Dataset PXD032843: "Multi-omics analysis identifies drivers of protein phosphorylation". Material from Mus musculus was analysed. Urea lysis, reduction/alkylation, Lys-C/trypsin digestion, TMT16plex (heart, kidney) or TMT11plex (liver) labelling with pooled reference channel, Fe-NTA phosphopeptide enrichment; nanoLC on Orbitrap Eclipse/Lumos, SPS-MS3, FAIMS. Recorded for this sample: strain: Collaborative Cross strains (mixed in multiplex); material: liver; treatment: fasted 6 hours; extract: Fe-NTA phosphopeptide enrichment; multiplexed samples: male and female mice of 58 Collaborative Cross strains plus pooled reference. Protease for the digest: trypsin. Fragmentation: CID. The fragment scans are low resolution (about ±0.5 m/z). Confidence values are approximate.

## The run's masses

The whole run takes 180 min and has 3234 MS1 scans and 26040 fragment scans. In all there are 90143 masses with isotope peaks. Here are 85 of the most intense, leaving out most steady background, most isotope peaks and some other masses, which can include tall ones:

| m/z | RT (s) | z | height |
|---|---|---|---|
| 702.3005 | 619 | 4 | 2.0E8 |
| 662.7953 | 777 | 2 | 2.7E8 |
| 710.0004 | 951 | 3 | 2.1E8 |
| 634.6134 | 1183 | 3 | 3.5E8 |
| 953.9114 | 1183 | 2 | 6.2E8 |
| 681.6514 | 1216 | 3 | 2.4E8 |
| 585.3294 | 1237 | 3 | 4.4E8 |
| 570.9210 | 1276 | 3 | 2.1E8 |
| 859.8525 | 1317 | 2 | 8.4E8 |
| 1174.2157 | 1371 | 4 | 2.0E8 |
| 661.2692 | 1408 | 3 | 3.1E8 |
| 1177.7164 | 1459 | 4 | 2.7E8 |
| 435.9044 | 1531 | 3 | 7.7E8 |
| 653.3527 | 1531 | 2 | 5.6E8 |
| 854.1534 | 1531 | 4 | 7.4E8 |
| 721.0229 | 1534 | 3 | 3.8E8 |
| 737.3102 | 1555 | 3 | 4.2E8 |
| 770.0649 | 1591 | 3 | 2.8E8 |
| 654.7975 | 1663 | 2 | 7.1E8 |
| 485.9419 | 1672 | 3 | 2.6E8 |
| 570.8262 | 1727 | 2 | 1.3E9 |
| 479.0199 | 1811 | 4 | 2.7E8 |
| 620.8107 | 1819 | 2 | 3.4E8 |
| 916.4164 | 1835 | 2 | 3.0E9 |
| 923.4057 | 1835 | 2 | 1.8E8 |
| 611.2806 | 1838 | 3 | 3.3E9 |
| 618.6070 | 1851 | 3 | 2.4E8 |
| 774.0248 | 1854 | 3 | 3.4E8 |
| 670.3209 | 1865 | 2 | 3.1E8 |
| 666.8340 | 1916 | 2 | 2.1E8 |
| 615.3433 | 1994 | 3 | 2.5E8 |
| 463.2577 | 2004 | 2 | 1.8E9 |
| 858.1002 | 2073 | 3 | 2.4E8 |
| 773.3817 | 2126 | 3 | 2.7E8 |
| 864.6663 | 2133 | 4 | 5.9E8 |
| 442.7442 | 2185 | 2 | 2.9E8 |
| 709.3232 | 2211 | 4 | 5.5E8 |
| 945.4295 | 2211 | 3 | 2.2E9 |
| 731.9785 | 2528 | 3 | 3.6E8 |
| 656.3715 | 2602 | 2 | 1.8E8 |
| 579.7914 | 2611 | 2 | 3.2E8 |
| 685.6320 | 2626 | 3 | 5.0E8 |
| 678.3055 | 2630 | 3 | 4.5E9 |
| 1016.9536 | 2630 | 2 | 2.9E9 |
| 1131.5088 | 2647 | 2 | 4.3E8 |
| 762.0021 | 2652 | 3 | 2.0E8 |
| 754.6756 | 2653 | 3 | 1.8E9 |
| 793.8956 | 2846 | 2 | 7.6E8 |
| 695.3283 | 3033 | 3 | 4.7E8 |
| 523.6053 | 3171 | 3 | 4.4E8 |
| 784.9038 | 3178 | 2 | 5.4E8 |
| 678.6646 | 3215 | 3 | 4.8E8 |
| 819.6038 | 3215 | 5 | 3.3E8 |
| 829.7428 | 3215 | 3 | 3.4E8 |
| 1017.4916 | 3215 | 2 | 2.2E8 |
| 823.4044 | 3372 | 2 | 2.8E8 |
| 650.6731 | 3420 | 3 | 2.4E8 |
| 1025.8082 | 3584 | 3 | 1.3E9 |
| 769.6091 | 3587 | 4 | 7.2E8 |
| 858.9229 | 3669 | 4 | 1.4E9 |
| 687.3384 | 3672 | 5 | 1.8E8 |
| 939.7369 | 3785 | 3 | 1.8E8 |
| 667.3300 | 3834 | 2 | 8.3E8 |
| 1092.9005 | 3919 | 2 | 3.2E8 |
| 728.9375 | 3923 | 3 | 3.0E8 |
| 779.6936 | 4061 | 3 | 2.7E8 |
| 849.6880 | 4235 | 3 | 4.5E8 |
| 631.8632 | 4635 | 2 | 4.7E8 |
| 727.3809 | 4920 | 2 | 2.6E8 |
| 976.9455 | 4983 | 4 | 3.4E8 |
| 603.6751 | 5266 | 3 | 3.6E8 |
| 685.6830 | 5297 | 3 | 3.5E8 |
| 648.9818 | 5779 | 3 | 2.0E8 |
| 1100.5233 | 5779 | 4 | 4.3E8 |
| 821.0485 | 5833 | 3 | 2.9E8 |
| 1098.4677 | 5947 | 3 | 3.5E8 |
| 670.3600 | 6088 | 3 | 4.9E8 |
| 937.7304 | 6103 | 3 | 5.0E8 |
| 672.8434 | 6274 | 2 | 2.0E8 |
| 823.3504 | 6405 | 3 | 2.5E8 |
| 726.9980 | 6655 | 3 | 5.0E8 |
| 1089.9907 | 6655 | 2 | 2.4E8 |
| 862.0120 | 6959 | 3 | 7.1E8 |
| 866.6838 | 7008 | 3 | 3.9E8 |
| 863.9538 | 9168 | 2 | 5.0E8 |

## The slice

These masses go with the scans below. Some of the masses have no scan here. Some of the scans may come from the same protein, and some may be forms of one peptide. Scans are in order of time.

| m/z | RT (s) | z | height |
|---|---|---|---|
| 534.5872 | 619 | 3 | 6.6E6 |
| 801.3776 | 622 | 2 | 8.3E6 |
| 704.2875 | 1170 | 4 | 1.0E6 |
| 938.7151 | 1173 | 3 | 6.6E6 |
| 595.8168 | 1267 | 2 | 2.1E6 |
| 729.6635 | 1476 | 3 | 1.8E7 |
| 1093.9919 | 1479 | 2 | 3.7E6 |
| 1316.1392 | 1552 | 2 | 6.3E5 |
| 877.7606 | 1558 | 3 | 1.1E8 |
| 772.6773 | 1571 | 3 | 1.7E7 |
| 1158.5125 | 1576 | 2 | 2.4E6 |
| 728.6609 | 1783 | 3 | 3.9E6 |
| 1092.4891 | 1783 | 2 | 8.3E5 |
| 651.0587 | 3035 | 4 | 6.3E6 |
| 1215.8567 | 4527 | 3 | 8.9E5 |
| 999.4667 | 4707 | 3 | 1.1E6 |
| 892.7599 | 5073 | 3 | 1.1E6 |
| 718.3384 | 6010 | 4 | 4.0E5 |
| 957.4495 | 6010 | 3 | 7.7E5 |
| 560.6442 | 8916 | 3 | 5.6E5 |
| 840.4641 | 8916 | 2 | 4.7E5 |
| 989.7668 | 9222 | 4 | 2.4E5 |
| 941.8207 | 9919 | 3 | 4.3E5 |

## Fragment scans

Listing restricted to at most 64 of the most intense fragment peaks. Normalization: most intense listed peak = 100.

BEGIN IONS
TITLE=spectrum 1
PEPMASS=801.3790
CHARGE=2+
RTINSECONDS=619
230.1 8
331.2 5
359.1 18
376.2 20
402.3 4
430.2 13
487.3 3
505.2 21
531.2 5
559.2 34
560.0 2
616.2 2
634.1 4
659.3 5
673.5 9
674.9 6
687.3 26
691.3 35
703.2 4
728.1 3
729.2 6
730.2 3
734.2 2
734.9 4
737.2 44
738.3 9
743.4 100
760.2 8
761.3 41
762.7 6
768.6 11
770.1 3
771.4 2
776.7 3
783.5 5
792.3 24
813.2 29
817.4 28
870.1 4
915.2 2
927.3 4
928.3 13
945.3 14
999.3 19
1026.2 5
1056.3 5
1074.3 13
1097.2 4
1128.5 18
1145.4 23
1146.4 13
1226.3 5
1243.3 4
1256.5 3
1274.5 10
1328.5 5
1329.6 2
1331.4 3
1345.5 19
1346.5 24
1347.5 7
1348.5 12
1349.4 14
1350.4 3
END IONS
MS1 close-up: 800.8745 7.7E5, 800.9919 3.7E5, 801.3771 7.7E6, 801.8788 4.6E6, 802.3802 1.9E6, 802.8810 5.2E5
Top candidate: [TMT6plex]-EAEQGS[Phospho]GEEK[TMT6plex]
Probability correct: 99%
Source protein: ATP-binding cassette sub-family F member 1 (Abcf1, Q6P542)
Fragment ions: [(331.2, "a1"), (359.1, "b1"), (376.2, "y1"), (402.3, "a2"), (430.2, "b2"), (487.3, "y2-H2O"), (505.2, "y2"), (531.2, "a3"), (559.2, "b3"), (560.0, "b3+i"), (616.2, "y3-H2O"), (634.1, "y3"), (659.3, "a4"), (687.3, "b4"), (691.3, "y4"), (760.2, "y5-H3PO4"), (792.3, "p-H2O²⁺"), (813.2, "b6-H3PO4"), (817.4, "y6-H3PO4"), (915.2, "y6"), (945.3, "y7-H3PO4"), (999.3, "b8-H3PO4"), (1074.3, "y8-H3PO4"), (1128.5, "b9-H3PO4"), (1145.4, "y9-H3PO4"), (1146.4, "y9-H3PO4+i"), (1226.3, "b9"), (1243.3, "y9")]

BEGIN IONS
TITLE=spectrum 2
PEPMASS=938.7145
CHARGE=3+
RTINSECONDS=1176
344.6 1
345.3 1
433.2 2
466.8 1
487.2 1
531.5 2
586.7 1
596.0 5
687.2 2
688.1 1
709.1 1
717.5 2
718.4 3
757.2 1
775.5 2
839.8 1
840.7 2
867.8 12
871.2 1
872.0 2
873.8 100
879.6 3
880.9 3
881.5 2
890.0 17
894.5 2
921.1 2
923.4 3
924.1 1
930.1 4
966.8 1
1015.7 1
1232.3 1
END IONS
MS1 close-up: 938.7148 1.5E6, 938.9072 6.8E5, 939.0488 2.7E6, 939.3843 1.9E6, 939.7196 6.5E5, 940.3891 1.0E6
Top candidate: [TMT6plex]-QEAES[Phospho]DS[Phospho]EDEDEEEDVGK[TMT6plex]R
Probability correct: 90%
Source protein: Isoform 2 of Protein MAK16 homolog (Mak16, Q8BGS0-2)
Fragment ions: [(596.0, "y8²⁺"), (775.5, "y11²⁺"), (923.4, "y13²⁺")]

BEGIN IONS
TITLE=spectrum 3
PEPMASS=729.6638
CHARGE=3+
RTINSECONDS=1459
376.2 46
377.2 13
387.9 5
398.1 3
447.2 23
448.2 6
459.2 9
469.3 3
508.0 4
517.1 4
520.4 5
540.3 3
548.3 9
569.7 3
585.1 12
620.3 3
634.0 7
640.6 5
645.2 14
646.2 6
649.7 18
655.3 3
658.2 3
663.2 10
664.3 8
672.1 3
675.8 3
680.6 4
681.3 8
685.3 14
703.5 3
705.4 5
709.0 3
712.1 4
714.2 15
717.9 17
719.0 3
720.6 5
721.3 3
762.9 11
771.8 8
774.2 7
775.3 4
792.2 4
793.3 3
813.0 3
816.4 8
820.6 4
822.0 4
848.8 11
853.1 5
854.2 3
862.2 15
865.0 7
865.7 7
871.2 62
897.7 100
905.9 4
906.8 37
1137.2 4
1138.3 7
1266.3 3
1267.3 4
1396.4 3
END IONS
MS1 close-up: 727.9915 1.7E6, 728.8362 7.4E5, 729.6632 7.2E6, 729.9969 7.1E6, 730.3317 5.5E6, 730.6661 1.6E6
Top candidate: [TMT6plex]-PAAADS[Phospho]EGEEEEDTAK[TMT6plex]
Probability correct: 99%
Source protein: a variant or close relative of ATP-binding cassette sub-family F member 1 (Abcf1, Q6P542)
Fragment ions: [(376.2, "y1"), (377.2, "y1+i"), (398.1, "b2"), (447.2, "y2"), (448.2, "y2+i"), (469.3, "b3"), (520.4, "b9-H3PO4²⁺"), (540.3, "b4"), (548.3, "y3"), (585.1, "b10-H3PO4²⁺"), (645.2, "y4-H2O"), (646.2, "y4-H2O+i"), (649.7, "b11-H3PO4²⁺"), (655.3, "b5"), (663.2, "y4"), (714.2, "b12-H3PO4²⁺"), (717.9, "y11-H3PO4²⁺"), (762.9, "b12²⁺"), (862.2, "b14-H2O²⁺ or b14-NH3²⁺"), (871.2, "b14²⁺"), (897.7, "b15-H2O²⁺"), (906.8, "b15²⁺"), (1137.2, "b9"), (1266.3, "b10")]

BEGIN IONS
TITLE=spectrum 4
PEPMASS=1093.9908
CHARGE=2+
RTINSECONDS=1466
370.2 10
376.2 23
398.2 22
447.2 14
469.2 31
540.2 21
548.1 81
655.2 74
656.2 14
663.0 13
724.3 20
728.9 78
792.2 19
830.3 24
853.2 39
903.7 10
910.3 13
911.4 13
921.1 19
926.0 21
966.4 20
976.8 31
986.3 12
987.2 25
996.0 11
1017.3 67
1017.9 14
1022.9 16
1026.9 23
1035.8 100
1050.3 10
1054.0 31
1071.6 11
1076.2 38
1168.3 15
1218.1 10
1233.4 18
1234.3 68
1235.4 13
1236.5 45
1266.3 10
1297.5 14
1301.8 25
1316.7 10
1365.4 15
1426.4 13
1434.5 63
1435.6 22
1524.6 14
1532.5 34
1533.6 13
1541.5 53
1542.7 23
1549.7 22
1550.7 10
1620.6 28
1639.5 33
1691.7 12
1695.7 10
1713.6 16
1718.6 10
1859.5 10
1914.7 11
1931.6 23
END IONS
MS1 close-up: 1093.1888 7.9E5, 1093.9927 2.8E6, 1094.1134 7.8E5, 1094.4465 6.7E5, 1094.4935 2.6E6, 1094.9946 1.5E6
The same neutral mass as scan 3, in a different charge state and at about the same time. Shared peaks include that scan's b2, b3, b4, b5, b10, y1, y2 and y3.
Top candidate: [TMT6plex]-PAAADS[Phospho]EGEEEEDTAK[TMT6plex]
Probability correct: 99%
Source protein: a variant or close relative of ATP-binding cassette sub-family F member 1 (Abcf1, Q6P542)
Fragment ions: [(370.2, "a2"), (376.2, "y1"), (398.2, "b2"), (447.2, "y2"), (469.2, "b3"), (540.2, "b4"), (548.1, "y3"), (655.2, "b5"), (656.2, "b5+i"), (724.3, "b6-H3PO4"), (792.2, "y5"), (910.3, "b8-H3PO4"), (1236.5, "y9"), (1266.3, "b10"), (1297.5, "b11-H3PO4"), (1426.4, "b12-H3PO4"), (1434.5, "y11-H3PO4"), (1435.6, "y11-H3PO4+i"), (1524.6, "b12"), (1532.5, "y11"), (1533.6, "y11+i"), (1541.5, "b13-H3PO4"), (1542.7, "b13-H3PO4+i"), (1549.7, "y12-H3PO4"), (1550.7, "y12-H3PO4+i"), (1620.6, "y13-H3PO4"), (1639.5, "b13"), (1691.7, "y14-H3PO4"), (1713.6, "b15-H3PO4"), (1718.6, "y13")]

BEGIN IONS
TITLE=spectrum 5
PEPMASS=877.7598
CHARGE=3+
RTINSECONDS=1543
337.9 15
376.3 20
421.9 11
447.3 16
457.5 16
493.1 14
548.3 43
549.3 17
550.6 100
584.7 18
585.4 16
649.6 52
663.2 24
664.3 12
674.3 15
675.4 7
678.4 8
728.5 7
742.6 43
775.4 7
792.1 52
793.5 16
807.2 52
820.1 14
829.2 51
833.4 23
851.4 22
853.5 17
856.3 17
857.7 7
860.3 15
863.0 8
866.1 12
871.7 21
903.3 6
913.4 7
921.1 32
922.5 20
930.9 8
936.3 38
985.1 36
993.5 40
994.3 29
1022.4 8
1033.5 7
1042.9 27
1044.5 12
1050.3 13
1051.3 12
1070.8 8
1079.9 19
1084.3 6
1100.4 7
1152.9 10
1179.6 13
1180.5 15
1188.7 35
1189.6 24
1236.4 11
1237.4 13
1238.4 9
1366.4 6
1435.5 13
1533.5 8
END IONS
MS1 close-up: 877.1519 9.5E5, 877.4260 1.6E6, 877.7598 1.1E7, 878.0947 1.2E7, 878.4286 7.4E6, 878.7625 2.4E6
Compared with scan 3, the neutral mass is about 444.29 Da heavier. Shared peaks include scan 3's y1, y2, y3 and y4. Moved by the same mass, divided by the ion's charge: scan 3's b3 to 913.4 (b5 here), b12²⁺ to 985.1 (b14²⁺ here).
Top candidate: [TMT6plex]-SK[TMT6plex]PAAADS[Phospho]EGEEEEDTAK[TMT6plex]
Probability correct: 99%
Source protein: a variant or close relative of ATP-binding cassette sub-family F member 1 (Abcf1, Q6P542)
Fragment ions: [(337.9, "b2²⁺"), (376.3, "y1"), (421.9, "b4²⁺"), (447.3, "y2"), (457.5, "b5²⁺"), (493.1, "b6²⁺"), (548.3, "y3"), (549.3, "y3+i"), (550.6, "b7²⁺"), (584.7, "b8-H3PO4²⁺"), (649.6, "b9-H3PO4²⁺"), (663.2, "y4"), (664.3, "y4+i"), (674.3, "b2"), (675.4, "b2+i"), (742.6, "b11-H3PO4²⁺"), (792.1, "y5"), (807.2, "b12-H3PO4²⁺"), (856.3, "b12²⁺"), (860.3, "y13²⁺"), (903.3, "y6-H2O"), (913.4, "b5"), (936.3, "b14-H3PO4²⁺"), (985.1, "b14²⁺"), (993.5, "b15-H3PO4²⁺"), (1042.9, "b15²⁺"), (1050.3, "y7"), (1079.9, "b17-H3PO4²⁺"), (1179.6, "y8"), (1236.4, "y9")]

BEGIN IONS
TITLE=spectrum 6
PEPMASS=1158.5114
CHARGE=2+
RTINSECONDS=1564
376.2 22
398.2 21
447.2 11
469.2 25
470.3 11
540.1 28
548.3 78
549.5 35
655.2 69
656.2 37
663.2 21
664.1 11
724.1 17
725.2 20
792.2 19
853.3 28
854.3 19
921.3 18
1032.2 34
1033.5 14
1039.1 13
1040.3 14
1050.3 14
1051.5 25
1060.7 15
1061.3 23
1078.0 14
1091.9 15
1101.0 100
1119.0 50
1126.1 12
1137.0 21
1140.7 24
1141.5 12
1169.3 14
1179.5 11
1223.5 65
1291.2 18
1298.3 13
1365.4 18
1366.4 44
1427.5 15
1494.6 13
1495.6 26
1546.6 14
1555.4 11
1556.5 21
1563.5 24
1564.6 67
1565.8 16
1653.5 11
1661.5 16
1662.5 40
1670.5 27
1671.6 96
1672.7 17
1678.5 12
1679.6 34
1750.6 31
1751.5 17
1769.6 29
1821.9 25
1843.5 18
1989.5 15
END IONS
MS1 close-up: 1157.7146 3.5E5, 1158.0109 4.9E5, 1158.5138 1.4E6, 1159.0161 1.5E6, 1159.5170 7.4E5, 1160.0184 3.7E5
Top candidate: [TMT6plex]-PAAADS[Phospho]EGEEEEEDTAK[TMT6plex]
Probability correct: 99%
Source protein: ATP-binding cassette sub-family F member 1 (Abcf1, Q6P542)
Fragment ions: [(376.2, "y1"), (398.2, "b2"), (447.2, "y2"), (469.2, "b3"), (540.1, "b4"), (548.3, "y3"), (549.5, "y3+i"), (655.2, "b5"), (656.2, "b5+i"), (663.2, "y4"), (664.1, "y4+i"), (724.1, "b6-H3PO4"), (792.2, "y5"), (853.3, "b7-H3PO4"), (854.3, "b7-H3PO4+i"), (921.3, "y6"), (1033.5, "y7-NH3"), (1050.3, "y7"), (1179.5, "y8"), (1365.4, "y10"), (1494.6, "y11"), (1555.4, "b13-H3PO4"), (1563.5, "y12-H3PO4"), (1653.5, "b13"), (1661.5, "y12"), (1670.5, "b14-H3PO4"), (1678.5, "y13-H3PO4"), (1750.6, "b14-H2O"), (1751.5, "b14-H2O+i"), (1989.5, "y16")]

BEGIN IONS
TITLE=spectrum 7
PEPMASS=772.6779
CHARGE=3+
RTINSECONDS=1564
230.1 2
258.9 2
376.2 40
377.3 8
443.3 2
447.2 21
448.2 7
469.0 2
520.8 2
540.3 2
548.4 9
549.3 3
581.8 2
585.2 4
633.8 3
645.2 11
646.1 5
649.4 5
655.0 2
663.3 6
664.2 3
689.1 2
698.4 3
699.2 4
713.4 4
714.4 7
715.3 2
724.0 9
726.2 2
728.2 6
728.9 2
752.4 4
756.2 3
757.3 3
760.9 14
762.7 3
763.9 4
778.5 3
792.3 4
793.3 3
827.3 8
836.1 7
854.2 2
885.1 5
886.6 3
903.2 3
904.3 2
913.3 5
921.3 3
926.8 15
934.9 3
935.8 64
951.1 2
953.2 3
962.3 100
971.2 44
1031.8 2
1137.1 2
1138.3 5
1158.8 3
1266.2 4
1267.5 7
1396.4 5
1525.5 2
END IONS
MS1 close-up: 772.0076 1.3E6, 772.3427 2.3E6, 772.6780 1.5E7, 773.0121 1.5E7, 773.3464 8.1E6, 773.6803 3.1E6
Same neutral mass as scan 6, in a different charge state and at about the same time. Shared peaks include scan 6's b4, y1, y2, y3, y4, y5 and y6.
Top candidate: [TMT6plex]-PAAADS[Phospho]EGEEEEEDTAK[TMT6plex]
Probability correct: 99%
Source protein: ATP-binding cassette sub-family F member 1 (Abcf1, Q6P542)
Fragment ions: [(376.2, "y1"), (377.3, "y1+i"), (447.2, "y2"), (448.2, "y2+i"), (540.3, "b4"), (548.4, "y3"), (549.3, "y3+i"), (633.8, "b10²⁺"), (645.2, "y4-H2O"), (646.1, "y4-H2O+i"), (649.4, "b11-H3PO4²⁺"), (663.3, "y4"), (664.2, "y4+i"), (698.4, "b11²⁺"), (762.7, "b12²⁺"), (778.5, "b13-H3PO4²⁺"), (792.3, "y5"), (827.3, "b13²⁺"), (921.3, "y6"), (926.8, "b15-H2O²⁺ or b15-NH3²⁺"), (935.8, "b15²⁺"), (962.3, "b16-H2O²⁺"), (971.2, "b16²⁺"), (1266.2, "b10")]

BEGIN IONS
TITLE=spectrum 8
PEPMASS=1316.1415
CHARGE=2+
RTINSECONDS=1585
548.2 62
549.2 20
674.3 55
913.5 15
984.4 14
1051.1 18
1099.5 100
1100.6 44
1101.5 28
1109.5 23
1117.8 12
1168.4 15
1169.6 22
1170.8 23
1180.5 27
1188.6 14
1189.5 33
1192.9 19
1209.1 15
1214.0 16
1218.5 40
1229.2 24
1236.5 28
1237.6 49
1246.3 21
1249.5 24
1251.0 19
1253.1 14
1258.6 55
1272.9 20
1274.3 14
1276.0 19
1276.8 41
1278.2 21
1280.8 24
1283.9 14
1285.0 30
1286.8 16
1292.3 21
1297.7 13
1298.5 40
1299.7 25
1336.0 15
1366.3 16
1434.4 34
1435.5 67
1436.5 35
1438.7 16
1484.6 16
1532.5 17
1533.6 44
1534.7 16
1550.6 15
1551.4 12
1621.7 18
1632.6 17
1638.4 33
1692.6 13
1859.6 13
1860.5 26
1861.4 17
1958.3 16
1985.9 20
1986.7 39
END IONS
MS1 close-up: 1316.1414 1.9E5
The same neutral mass as scan 5, at another charge. Recurring here: scan 5's b2, b5, y3 and y9.
Top candidate: [TMT6plex]-SK[TMT6plex]PAAADS[Phospho]EGEEEEDTAK[TMT6plex]
Probability correct: 75%
Other candidates: [TMT6plex]-SK[TMT6plex]PAAADSEGEEEEDT[Phospho]AK[TMT6plex] [25%]
Same sequence; the site is what is uncertain.
Source protein: a variant or close relative of ATP-binding cassette sub-family F member 1 (Abcf1, Q6P542)
Fragment ions (first sequence): [(548.2, "y3"), (549.2, "y3+i"), (674.3, "b2"), (913.5, "b5"), (984.4, "b6"), (1099.5, "b7"), (1100.6, "b7+i"), (1168.4, "b8-H3PO4"), (1236.5, "y9"), (1249.5, "b8-NH3"), (1297.7, "b9-H3PO4"), (1434.4, "y11-H3PO4"), (1532.5, "y11"), (1692.6, "b12-H2O"), (1859.6, "y16-H3PO4"), (1860.5, "y15"), (1861.4, "y15+i"), (1985.9, "b15-H3PO4")]

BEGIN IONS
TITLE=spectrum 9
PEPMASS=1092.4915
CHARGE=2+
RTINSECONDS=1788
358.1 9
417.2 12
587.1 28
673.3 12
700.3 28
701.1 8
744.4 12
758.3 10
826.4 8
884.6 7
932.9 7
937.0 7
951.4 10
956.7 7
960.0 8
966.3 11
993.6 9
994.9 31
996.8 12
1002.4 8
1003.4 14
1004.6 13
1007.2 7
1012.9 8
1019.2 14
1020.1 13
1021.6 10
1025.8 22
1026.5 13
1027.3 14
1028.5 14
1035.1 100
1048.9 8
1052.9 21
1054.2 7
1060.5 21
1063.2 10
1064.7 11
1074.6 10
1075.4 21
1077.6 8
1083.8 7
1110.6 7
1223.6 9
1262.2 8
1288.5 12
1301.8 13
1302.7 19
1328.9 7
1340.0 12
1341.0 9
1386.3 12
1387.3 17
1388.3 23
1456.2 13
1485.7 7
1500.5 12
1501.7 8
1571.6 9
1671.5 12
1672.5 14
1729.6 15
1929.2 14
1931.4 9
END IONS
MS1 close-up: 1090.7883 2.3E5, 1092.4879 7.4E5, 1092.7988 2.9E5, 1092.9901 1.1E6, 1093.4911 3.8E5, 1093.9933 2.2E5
Top candidate: [TMT6plex]-QGTAIGS[Phospho]EEEEAAGESGPR
Probability correct: 90%
Source protein: G patch domain-containing protein 4 (Gpatch4, Q3TFK5)
Fragment ions: [(358.1, "b1"), (587.1, "b4"), (673.3, "y7"), (700.3, "b5"), (744.4, "y8"), (826.4, "b7-H3PO4"), (1002.4, "y10"), (1671.5, "y17-H3PO4"), (1672.5, "y17-H3PO4+i")]

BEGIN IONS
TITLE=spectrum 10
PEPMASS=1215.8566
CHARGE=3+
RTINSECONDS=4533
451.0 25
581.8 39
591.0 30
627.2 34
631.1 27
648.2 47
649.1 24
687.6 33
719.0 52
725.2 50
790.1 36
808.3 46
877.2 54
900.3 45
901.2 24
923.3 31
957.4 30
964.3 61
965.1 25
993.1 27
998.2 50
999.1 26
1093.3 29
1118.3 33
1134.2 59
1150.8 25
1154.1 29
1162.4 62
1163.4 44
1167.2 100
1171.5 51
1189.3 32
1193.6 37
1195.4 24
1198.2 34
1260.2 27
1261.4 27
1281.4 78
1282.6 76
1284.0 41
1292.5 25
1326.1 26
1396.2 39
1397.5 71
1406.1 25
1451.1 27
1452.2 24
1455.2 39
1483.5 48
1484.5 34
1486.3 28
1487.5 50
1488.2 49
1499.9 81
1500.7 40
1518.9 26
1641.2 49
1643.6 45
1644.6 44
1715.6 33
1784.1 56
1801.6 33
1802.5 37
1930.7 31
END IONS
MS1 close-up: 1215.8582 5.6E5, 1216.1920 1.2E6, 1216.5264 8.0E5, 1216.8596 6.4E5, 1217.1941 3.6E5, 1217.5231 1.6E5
Top candidate: [TMT6plex]-RGS[Phospho]DASDFDLLETQSAC[Carbamidomethyl]SDTSESSAAGGQGSSR
Probability correct: 60%
Other candidates: [TMT6plex]-RGSDAS[Phospho]DFDLLETQSAC[Carbamidomethyl]SDTSESSAAGGQGSSR [40%]
Same sequence; the site is what is uncertain.
Source protein: Microtubule-actin cross-linking factor 1, isoforms 1/2/3/4 (Macf1, Q9QXZ0)
Fragment ions (first sequence): [(451.0, "b7-H3PO4²⁺"), (581.8, "b9-H3PO4²⁺"), (591.0, "y6"), (627.2, "b4-H3PO4"), (631.1, "y7-NH3 or b9²⁺"), (648.2, "y7"), (649.1, "y7+i"), (719.0, "y8"), (725.2, "b4"), (790.1, "y9"), (808.3, "b12²⁺"), (877.2, "y10"), (900.3, "b7-H3PO4"), (964.3, "y11"), (998.2, "b7"), (999.1, "b7+i"), (1093.3, "y12"), (1134.2, "b19-H3PO4²⁺"), (1193.6, "y24²⁺"), (1260.2, "b9"), (1261.4, "b9+i"), (1281.4, "y14"), (1282.6, "y14+i"), (1292.5, "b22-H3PO4²⁺"), (1396.2, "y15"), (1451.1, "b26-H3PO4²⁺"), (1483.5, "y16"), (1484.5, "y16+i"), (1486.3, "b11"), (1499.9, "b26²⁺"), (1518.9, "y30²⁺ or b27-H2O²⁺"), (1643.6, "y17"), (1644.6, "y17+i"), (1801.6, "y19"), (1802.5, "y19+i")]

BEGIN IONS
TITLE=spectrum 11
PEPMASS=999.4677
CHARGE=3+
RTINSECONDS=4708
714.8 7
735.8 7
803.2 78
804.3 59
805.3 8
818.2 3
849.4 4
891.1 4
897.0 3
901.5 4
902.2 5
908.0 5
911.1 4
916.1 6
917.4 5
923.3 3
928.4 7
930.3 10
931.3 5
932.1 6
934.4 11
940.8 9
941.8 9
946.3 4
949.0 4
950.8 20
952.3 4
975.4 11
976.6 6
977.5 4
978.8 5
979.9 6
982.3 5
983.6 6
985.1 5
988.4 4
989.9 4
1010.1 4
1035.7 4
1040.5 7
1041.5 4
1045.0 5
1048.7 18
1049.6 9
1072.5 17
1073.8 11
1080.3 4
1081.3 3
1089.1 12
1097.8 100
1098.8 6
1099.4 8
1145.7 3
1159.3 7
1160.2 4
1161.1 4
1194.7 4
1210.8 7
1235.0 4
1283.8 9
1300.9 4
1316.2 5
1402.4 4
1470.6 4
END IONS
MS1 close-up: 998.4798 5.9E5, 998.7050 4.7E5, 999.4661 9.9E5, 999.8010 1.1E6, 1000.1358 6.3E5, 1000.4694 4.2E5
Top candidate: [TMT6plex]-EAEEELAASGGQS[Phospho]PTGEQIPQFQQR
Probability correct: 80%
Other candidates: [TMT6plex]-EAEEELAAS[Phospho]GGQSPTGEQIPQFQQR [10%]
Same sequence; the site is what is uncertain.
Source protein: Microtubule-actin cross-linking factor 1, isoforms 1/2/3/4 (Macf1, Q9QXZ0)
Fragment ions (first sequence): [(714.8, "y12²⁺"), (803.2, "y6"), (930.3, "b6"), (931.3, "b6+i"), (1048.7, "b19-H3PO4²⁺"), (1072.5, "b8"), (1097.8, "b19²⁺"), (1159.3, "b9"), (1160.2, "b9+i"), (1283.8, "y23²⁺ or b22²⁺"), (1470.6, "b13-H3PO4")]

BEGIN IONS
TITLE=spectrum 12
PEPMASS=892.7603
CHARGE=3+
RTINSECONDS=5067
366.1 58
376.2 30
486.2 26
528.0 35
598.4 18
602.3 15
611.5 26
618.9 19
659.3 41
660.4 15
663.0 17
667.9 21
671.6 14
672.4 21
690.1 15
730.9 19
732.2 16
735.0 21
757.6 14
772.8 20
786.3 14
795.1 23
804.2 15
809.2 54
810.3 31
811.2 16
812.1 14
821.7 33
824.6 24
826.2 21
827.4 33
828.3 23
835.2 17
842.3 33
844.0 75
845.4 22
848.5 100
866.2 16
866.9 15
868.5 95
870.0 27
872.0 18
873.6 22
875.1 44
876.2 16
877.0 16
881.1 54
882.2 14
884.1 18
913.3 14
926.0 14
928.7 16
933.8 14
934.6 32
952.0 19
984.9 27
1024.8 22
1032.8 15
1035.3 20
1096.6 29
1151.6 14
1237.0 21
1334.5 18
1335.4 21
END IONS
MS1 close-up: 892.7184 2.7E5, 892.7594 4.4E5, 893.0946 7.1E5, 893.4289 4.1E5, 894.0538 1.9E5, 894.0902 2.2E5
Top candidate: [TMT6plex]-QQPPEPEWIGDGEGTS[Phospho]PADK[TMT6plex]
Probability correct: 90%
Source protein: ATP-binding cassette sub-family F member 1 (Abcf1, Q6P542)
Fragment ions: [(376.2, "y1"), (486.2, "b2"), (659.3, "y4"), (660.4, "y4+i"), (671.6, "y11²⁺"), (821.7, "y13²⁺"), (826.2, "y5"), (875.1, "b14²⁺"), (934.6, "y15²⁺"), (1334.5, "b9")]

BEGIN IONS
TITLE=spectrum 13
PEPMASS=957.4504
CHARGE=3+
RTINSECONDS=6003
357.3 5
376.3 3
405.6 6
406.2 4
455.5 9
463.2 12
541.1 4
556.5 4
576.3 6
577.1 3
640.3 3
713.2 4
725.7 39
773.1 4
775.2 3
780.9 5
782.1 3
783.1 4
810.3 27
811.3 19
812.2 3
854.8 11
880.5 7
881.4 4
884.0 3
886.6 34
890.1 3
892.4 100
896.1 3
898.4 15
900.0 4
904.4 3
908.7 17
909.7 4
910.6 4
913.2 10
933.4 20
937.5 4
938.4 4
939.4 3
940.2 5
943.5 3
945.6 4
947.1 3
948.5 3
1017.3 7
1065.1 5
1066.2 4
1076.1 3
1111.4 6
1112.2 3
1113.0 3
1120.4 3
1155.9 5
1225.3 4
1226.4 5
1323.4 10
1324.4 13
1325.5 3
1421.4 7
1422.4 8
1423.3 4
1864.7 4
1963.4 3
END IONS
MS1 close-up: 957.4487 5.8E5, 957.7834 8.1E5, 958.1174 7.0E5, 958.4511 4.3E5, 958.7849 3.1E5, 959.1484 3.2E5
Top candidate: [TMT6plex]-LNS[Phospho]QES[Phospho]DEEPQISDVPHISK[TMT6plex]
Probability correct: 99%
Source protein: Microtubule-actin cross-linking factor 1, isoforms 1/2/3/4 (Macf1, Q9QXZ0)
Fragment ions: [(357.3, "y4²⁺"), (376.3, "y1"), (405.6, "y5²⁺"), (455.5, "y6²⁺"), (463.2, "y2"), (576.3, "y3"), (713.2, "y4"), (725.7, "y11²⁺"), (780.9, "y12-H2O²⁺"), (810.3, "y5"), (854.8, "y13²⁺"), (880.5, "b12²⁺"), (892.4, "y6-NH3"), (1111.4, "y8"), (1112.2, "y8+i"), (1155.9, "b18-H3PO4²⁺"), (1323.4, "b9-H3PO4"), (1421.4, "b9")]

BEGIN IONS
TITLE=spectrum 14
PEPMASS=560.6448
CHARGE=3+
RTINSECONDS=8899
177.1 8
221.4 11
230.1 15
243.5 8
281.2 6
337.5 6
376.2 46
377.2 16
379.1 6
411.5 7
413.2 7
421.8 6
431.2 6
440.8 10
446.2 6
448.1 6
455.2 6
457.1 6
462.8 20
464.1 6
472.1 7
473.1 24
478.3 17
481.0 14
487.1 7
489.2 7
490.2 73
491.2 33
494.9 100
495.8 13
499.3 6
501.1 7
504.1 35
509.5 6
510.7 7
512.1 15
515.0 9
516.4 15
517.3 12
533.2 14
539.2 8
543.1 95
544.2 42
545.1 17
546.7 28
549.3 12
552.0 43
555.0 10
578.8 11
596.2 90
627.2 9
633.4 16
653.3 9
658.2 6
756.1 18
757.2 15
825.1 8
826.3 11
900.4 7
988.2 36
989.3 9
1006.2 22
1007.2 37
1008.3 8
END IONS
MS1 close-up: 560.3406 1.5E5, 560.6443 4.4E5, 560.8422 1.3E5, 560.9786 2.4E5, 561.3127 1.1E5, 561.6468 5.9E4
Top candidate: [TMT6plex]-S[Phospho]FLVSYIANK[TMT6plex]
Probability correct: 70%
Other candidates: [TMT6plex]-SFLVS[Phospho]YIANK[TMT6plex] [25%]
Same sequence; the site is what is uncertain.
Source protein: Glutamine--tRNA ligase (Qars1, Q8BML9)
Fragment ions (first sequence): [(281.2, "y3²⁺"), (376.2, "y1"), (377.2, "y1+i"), (413.2, "b5-H2O²⁺"), (446.2, "b2-H3PO4"), (462.8, "y6²⁺"), (472.1, "y2-H2O"), (473.1, "y2-NH3"), (490.2, "y2"), (491.2, "y2+i"), (494.9, "b6-H2O²⁺"), (504.1, "b6²⁺"), (512.1, "y7²⁺"), (543.1, "y3-H2O"), (546.7, "b8-H3PO4²⁺"), (596.2, "b8²⁺"), (633.4, "y9-H2O²⁺"), (658.2, "b4-H3PO4"), (756.1, "b4"), (1006.2, "b6")]

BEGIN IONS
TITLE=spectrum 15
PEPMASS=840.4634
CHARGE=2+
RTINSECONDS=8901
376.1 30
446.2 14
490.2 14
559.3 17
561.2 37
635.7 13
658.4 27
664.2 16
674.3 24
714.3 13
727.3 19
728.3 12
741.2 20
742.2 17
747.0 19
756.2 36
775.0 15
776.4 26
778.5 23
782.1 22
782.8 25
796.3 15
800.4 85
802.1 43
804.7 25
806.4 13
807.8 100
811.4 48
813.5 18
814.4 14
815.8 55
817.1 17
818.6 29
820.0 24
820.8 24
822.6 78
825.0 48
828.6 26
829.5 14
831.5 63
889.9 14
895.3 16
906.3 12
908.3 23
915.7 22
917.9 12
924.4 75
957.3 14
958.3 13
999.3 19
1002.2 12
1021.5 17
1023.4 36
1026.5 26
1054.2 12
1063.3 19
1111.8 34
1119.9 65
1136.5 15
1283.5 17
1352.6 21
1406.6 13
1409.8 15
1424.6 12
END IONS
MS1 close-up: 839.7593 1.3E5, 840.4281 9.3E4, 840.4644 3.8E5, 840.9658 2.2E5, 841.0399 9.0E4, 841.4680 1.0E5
Top candidate: [TMT6plex]-S[Phospho]FLVSYIANK[TMT6plex]
Probability correct: 99%
Source protein: Glutamine--tRNA ligase (Qars1, Q8BML9)
Fragment ions: [(376.1, "y1"), (446.2, "b2-H3PO4"), (490.2, "y2"), (559.3, "b3-H3PO4"), (561.2, "y3"), (658.4, "b4-H3PO4"), (674.3, "y4"), (756.2, "b4"), (831.5, "p-H2O²⁺"), (924.4, "y6"), (1021.5, "b7-H3PO4"), (1023.4, "y7"), (1136.5, "y8"), (1283.5, "y9")]

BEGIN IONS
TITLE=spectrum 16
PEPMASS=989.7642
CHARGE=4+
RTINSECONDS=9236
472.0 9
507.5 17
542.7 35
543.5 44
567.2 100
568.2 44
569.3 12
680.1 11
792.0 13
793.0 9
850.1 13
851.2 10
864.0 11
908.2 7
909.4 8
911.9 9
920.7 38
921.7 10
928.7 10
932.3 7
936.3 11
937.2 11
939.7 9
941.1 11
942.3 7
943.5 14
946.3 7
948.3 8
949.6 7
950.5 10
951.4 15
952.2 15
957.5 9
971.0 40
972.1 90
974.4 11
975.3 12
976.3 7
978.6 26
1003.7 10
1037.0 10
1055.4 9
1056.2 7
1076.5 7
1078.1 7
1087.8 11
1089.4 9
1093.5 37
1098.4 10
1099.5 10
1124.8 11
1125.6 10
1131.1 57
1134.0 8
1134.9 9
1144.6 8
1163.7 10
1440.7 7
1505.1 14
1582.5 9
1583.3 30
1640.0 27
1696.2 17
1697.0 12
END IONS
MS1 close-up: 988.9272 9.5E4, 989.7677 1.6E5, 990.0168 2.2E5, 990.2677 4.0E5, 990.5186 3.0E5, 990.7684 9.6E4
Top candidate: [TMT6plex]-RLEDQAAAPSSGGLGSLTPSAAGSTSS[Phospho]LAGVGLLPPTPR
Probability correct: 35%
Other candidates: [TMT6plex]-RLEDQAAAPSSGGLGSLTPSAAGSTS[Phospho]SLAGVGLLPPTPR [25%]; [TMT6plex]-RLEDQAAAPSSGGLGSLTPSAAGS[Phospho]TSSLAGVGLLPPTPR [15%]; [TMT6plex]-RLEDQAAAPSSGGLGSLTPSAAGST[Phospho]SSLAGVGLLPPTPR [10%]
Same sequence; the site is what is uncertain.
Source protein: KN motif and ankyrin repeat domain-containing protein 2 (Kank2, Q8BX02)
Fragment ions (first sequence): [(472.0, "b6²⁺"), (507.5, "b7²⁺"), (542.7, "b8²⁺"), (567.2, "y5"), (568.2, "y5+i"), (680.1, "y6"), (792.0, "b14²⁺"), (864.0, "b16²⁺"), (920.7, "b17²⁺"), (932.3, "y9-NH3"), (949.6, "y9"), (971.0, "b18²⁺"), (1098.4, "b21²⁺"), (1134.0, "b22²⁺"), (1163.7, "b9-H2O"), (1505.1, "b31-H3PO4²⁺"), (1582.5, "b32²⁺")]

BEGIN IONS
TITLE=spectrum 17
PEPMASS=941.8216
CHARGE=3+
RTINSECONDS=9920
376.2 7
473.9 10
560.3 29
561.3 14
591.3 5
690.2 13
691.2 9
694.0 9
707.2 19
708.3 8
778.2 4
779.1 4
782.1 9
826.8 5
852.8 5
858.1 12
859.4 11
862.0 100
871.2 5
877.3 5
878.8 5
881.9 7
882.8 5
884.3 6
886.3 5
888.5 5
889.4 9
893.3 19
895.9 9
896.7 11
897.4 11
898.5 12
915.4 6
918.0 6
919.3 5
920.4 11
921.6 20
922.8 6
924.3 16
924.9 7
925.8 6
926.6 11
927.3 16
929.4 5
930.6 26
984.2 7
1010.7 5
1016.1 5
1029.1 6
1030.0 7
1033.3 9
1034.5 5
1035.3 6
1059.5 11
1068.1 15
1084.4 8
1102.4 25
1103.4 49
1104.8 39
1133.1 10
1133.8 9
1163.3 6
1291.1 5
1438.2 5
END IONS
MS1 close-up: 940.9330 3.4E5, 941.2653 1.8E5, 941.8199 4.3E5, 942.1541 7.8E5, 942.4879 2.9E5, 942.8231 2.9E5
Top candidate: [Acetyl]-AQVLHVPAPFPGT[Phospho]PGQASPAAFPSK[TMT6plex]
Probability correct: 95%
Source protein: KN motif and ankyrin repeat domain-containing protein 2 (Kank2, Q8BX02)
Fragment ions: [(376.2, "y1"), (473.9, "y7²⁺"), (560.3, "y3"), (561.3, "y3+i"), (690.2, "b6"), (694.0, "y12²⁺"), (707.2, "y4"), (708.3, "y4+i"), (778.2, "y5"), (858.1, "b8"), (895.9, "b17²⁺"), (927.3, "a9"), (930.6, "b18-H2O²⁺ or b18-NH3²⁺"), (1033.3, "y8"), (1034.5, "y8+i"), (1084.4, "b10-H2O"), (1102.4, "b10"), (1104.8, "y9")]

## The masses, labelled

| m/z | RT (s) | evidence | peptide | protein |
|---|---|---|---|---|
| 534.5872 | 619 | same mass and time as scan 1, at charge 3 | [TMT6plex]-EAEQGS[Phospho]GEEK[TMT6plex] | Abcf1 |
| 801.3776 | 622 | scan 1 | [TMT6plex]-EAEQGS[Phospho]GEEK[TMT6plex] | Abcf1 |
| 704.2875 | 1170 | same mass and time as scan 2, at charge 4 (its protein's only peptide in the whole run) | [TMT6plex]-QEAES[Phospho]DS[Phospho]EDEDEEEDVGK[TMT6plex]R | Mak16 (rests on one peptide) |
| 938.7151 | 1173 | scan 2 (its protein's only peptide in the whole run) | [TMT6plex]-QEAES[Phospho]DS[Phospho]EDEDEEEDVGK[TMT6plex]R | Mak16 (rests on one peptide) |
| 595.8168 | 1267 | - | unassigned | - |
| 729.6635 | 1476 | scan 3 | [TMT6plex]-PAAADS[Phospho]EGEEEEDTAK[TMT6plex] | a variant or close relative of Abcf1 |
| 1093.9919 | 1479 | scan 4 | [TMT6plex]-PAAADS[Phospho]EGEEEEDTAK[TMT6plex] | a variant or close relative of Abcf1 |
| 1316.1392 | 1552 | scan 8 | [TMT6plex]-SK[TMT6plex]PAAADS[Phospho]EGEEEEDTAK[TMT6plex] (site uncertain) | a variant or close relative of Abcf1 |
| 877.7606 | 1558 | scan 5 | [TMT6plex]-SK[TMT6plex]PAAADS[Phospho]EGEEEEDTAK[TMT6plex] | a variant or close relative of Abcf1 |
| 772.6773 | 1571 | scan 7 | [TMT6plex]-PAAADS[Phospho]EGEEEEEDTAK[TMT6plex] | Abcf1 |
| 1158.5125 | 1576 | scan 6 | [TMT6plex]-PAAADS[Phospho]EGEEEEEDTAK[TMT6plex] | Abcf1 |
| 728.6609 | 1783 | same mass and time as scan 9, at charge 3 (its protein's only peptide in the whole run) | [TMT6plex]-QGTAIGS[Phospho]EEEEAAGESGPR | Gpatch4 (rests on one peptide) |
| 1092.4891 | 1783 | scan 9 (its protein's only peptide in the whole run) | [TMT6plex]-QGTAIGS[Phospho]EEEEAAGESGPR | Gpatch4 (rests on one peptide) |
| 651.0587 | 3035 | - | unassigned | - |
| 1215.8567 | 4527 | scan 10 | [TMT6plex]-RGS[Phospho]DASDFDLLETQSAC[Carbamidomethyl]SDTSESSAAGGQGSSR (site uncertain) | Macf1 |
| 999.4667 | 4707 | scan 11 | [TMT6plex]-EAEEELAASGGQS[Phospho]PTGEQIPQFQQR (site uncertain) | Macf1 |
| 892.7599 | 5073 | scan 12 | [TMT6plex]-QQPPEPEWIGDGEGTS[Phospho]PADK[TMT6plex] | Abcf1 |
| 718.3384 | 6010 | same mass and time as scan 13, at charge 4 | [TMT6plex]-LNS[Phospho]QES[Phospho]DEEPQISDVPHISK[TMT6plex] | Macf1 |
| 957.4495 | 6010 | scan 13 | [TMT6plex]-LNS[Phospho]QES[Phospho]DEEPQISDVPHISK[TMT6plex] | Macf1 |
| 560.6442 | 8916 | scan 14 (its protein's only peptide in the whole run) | [TMT6plex]-S[Phospho]FLVSYIANK[TMT6plex] (site uncertain) | Qars1 (rests on one peptide) |
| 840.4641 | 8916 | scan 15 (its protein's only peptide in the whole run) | [TMT6plex]-S[Phospho]FLVSYIANK[TMT6plex] | Qars1 (rests on one peptide) |
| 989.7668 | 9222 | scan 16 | [TMT6plex]-RLEDQAAAPSSGGLGSLTPSAAGSTSS[Phospho]LAGVGLLPPTPR (site uncertain) | Kank2 |
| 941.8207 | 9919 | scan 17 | [Acetyl]-AQVLHVPAPFPGT[Phospho]PGQASPAAFPSK[TMT6plex] | Kank2 |

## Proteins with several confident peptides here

- Scans 1, 3, 4, 5, 6, 7, 8 and 12: 5 peptides of ATP-binding cassette sub-family F member 1 (Abcf1, Q6P542) or of its close relatives.
- Scans 10, 11 and 13: 3 peptides of Microtubule-actin cross-linking factor 1, isoforms 1/2/3/4 (Macf1, Q9QXZ0). These scans cover residues 3080-3099, 5539-5563 and 7294-7326 of its 7354 residues.
- Scans 16 and 17: 2 peptides of KN motif and ankyrin repeat domain-containing protein 2 (Kank2, Q8BX02). These scans cover residues 2-26 and 134-172 of its 843 residues.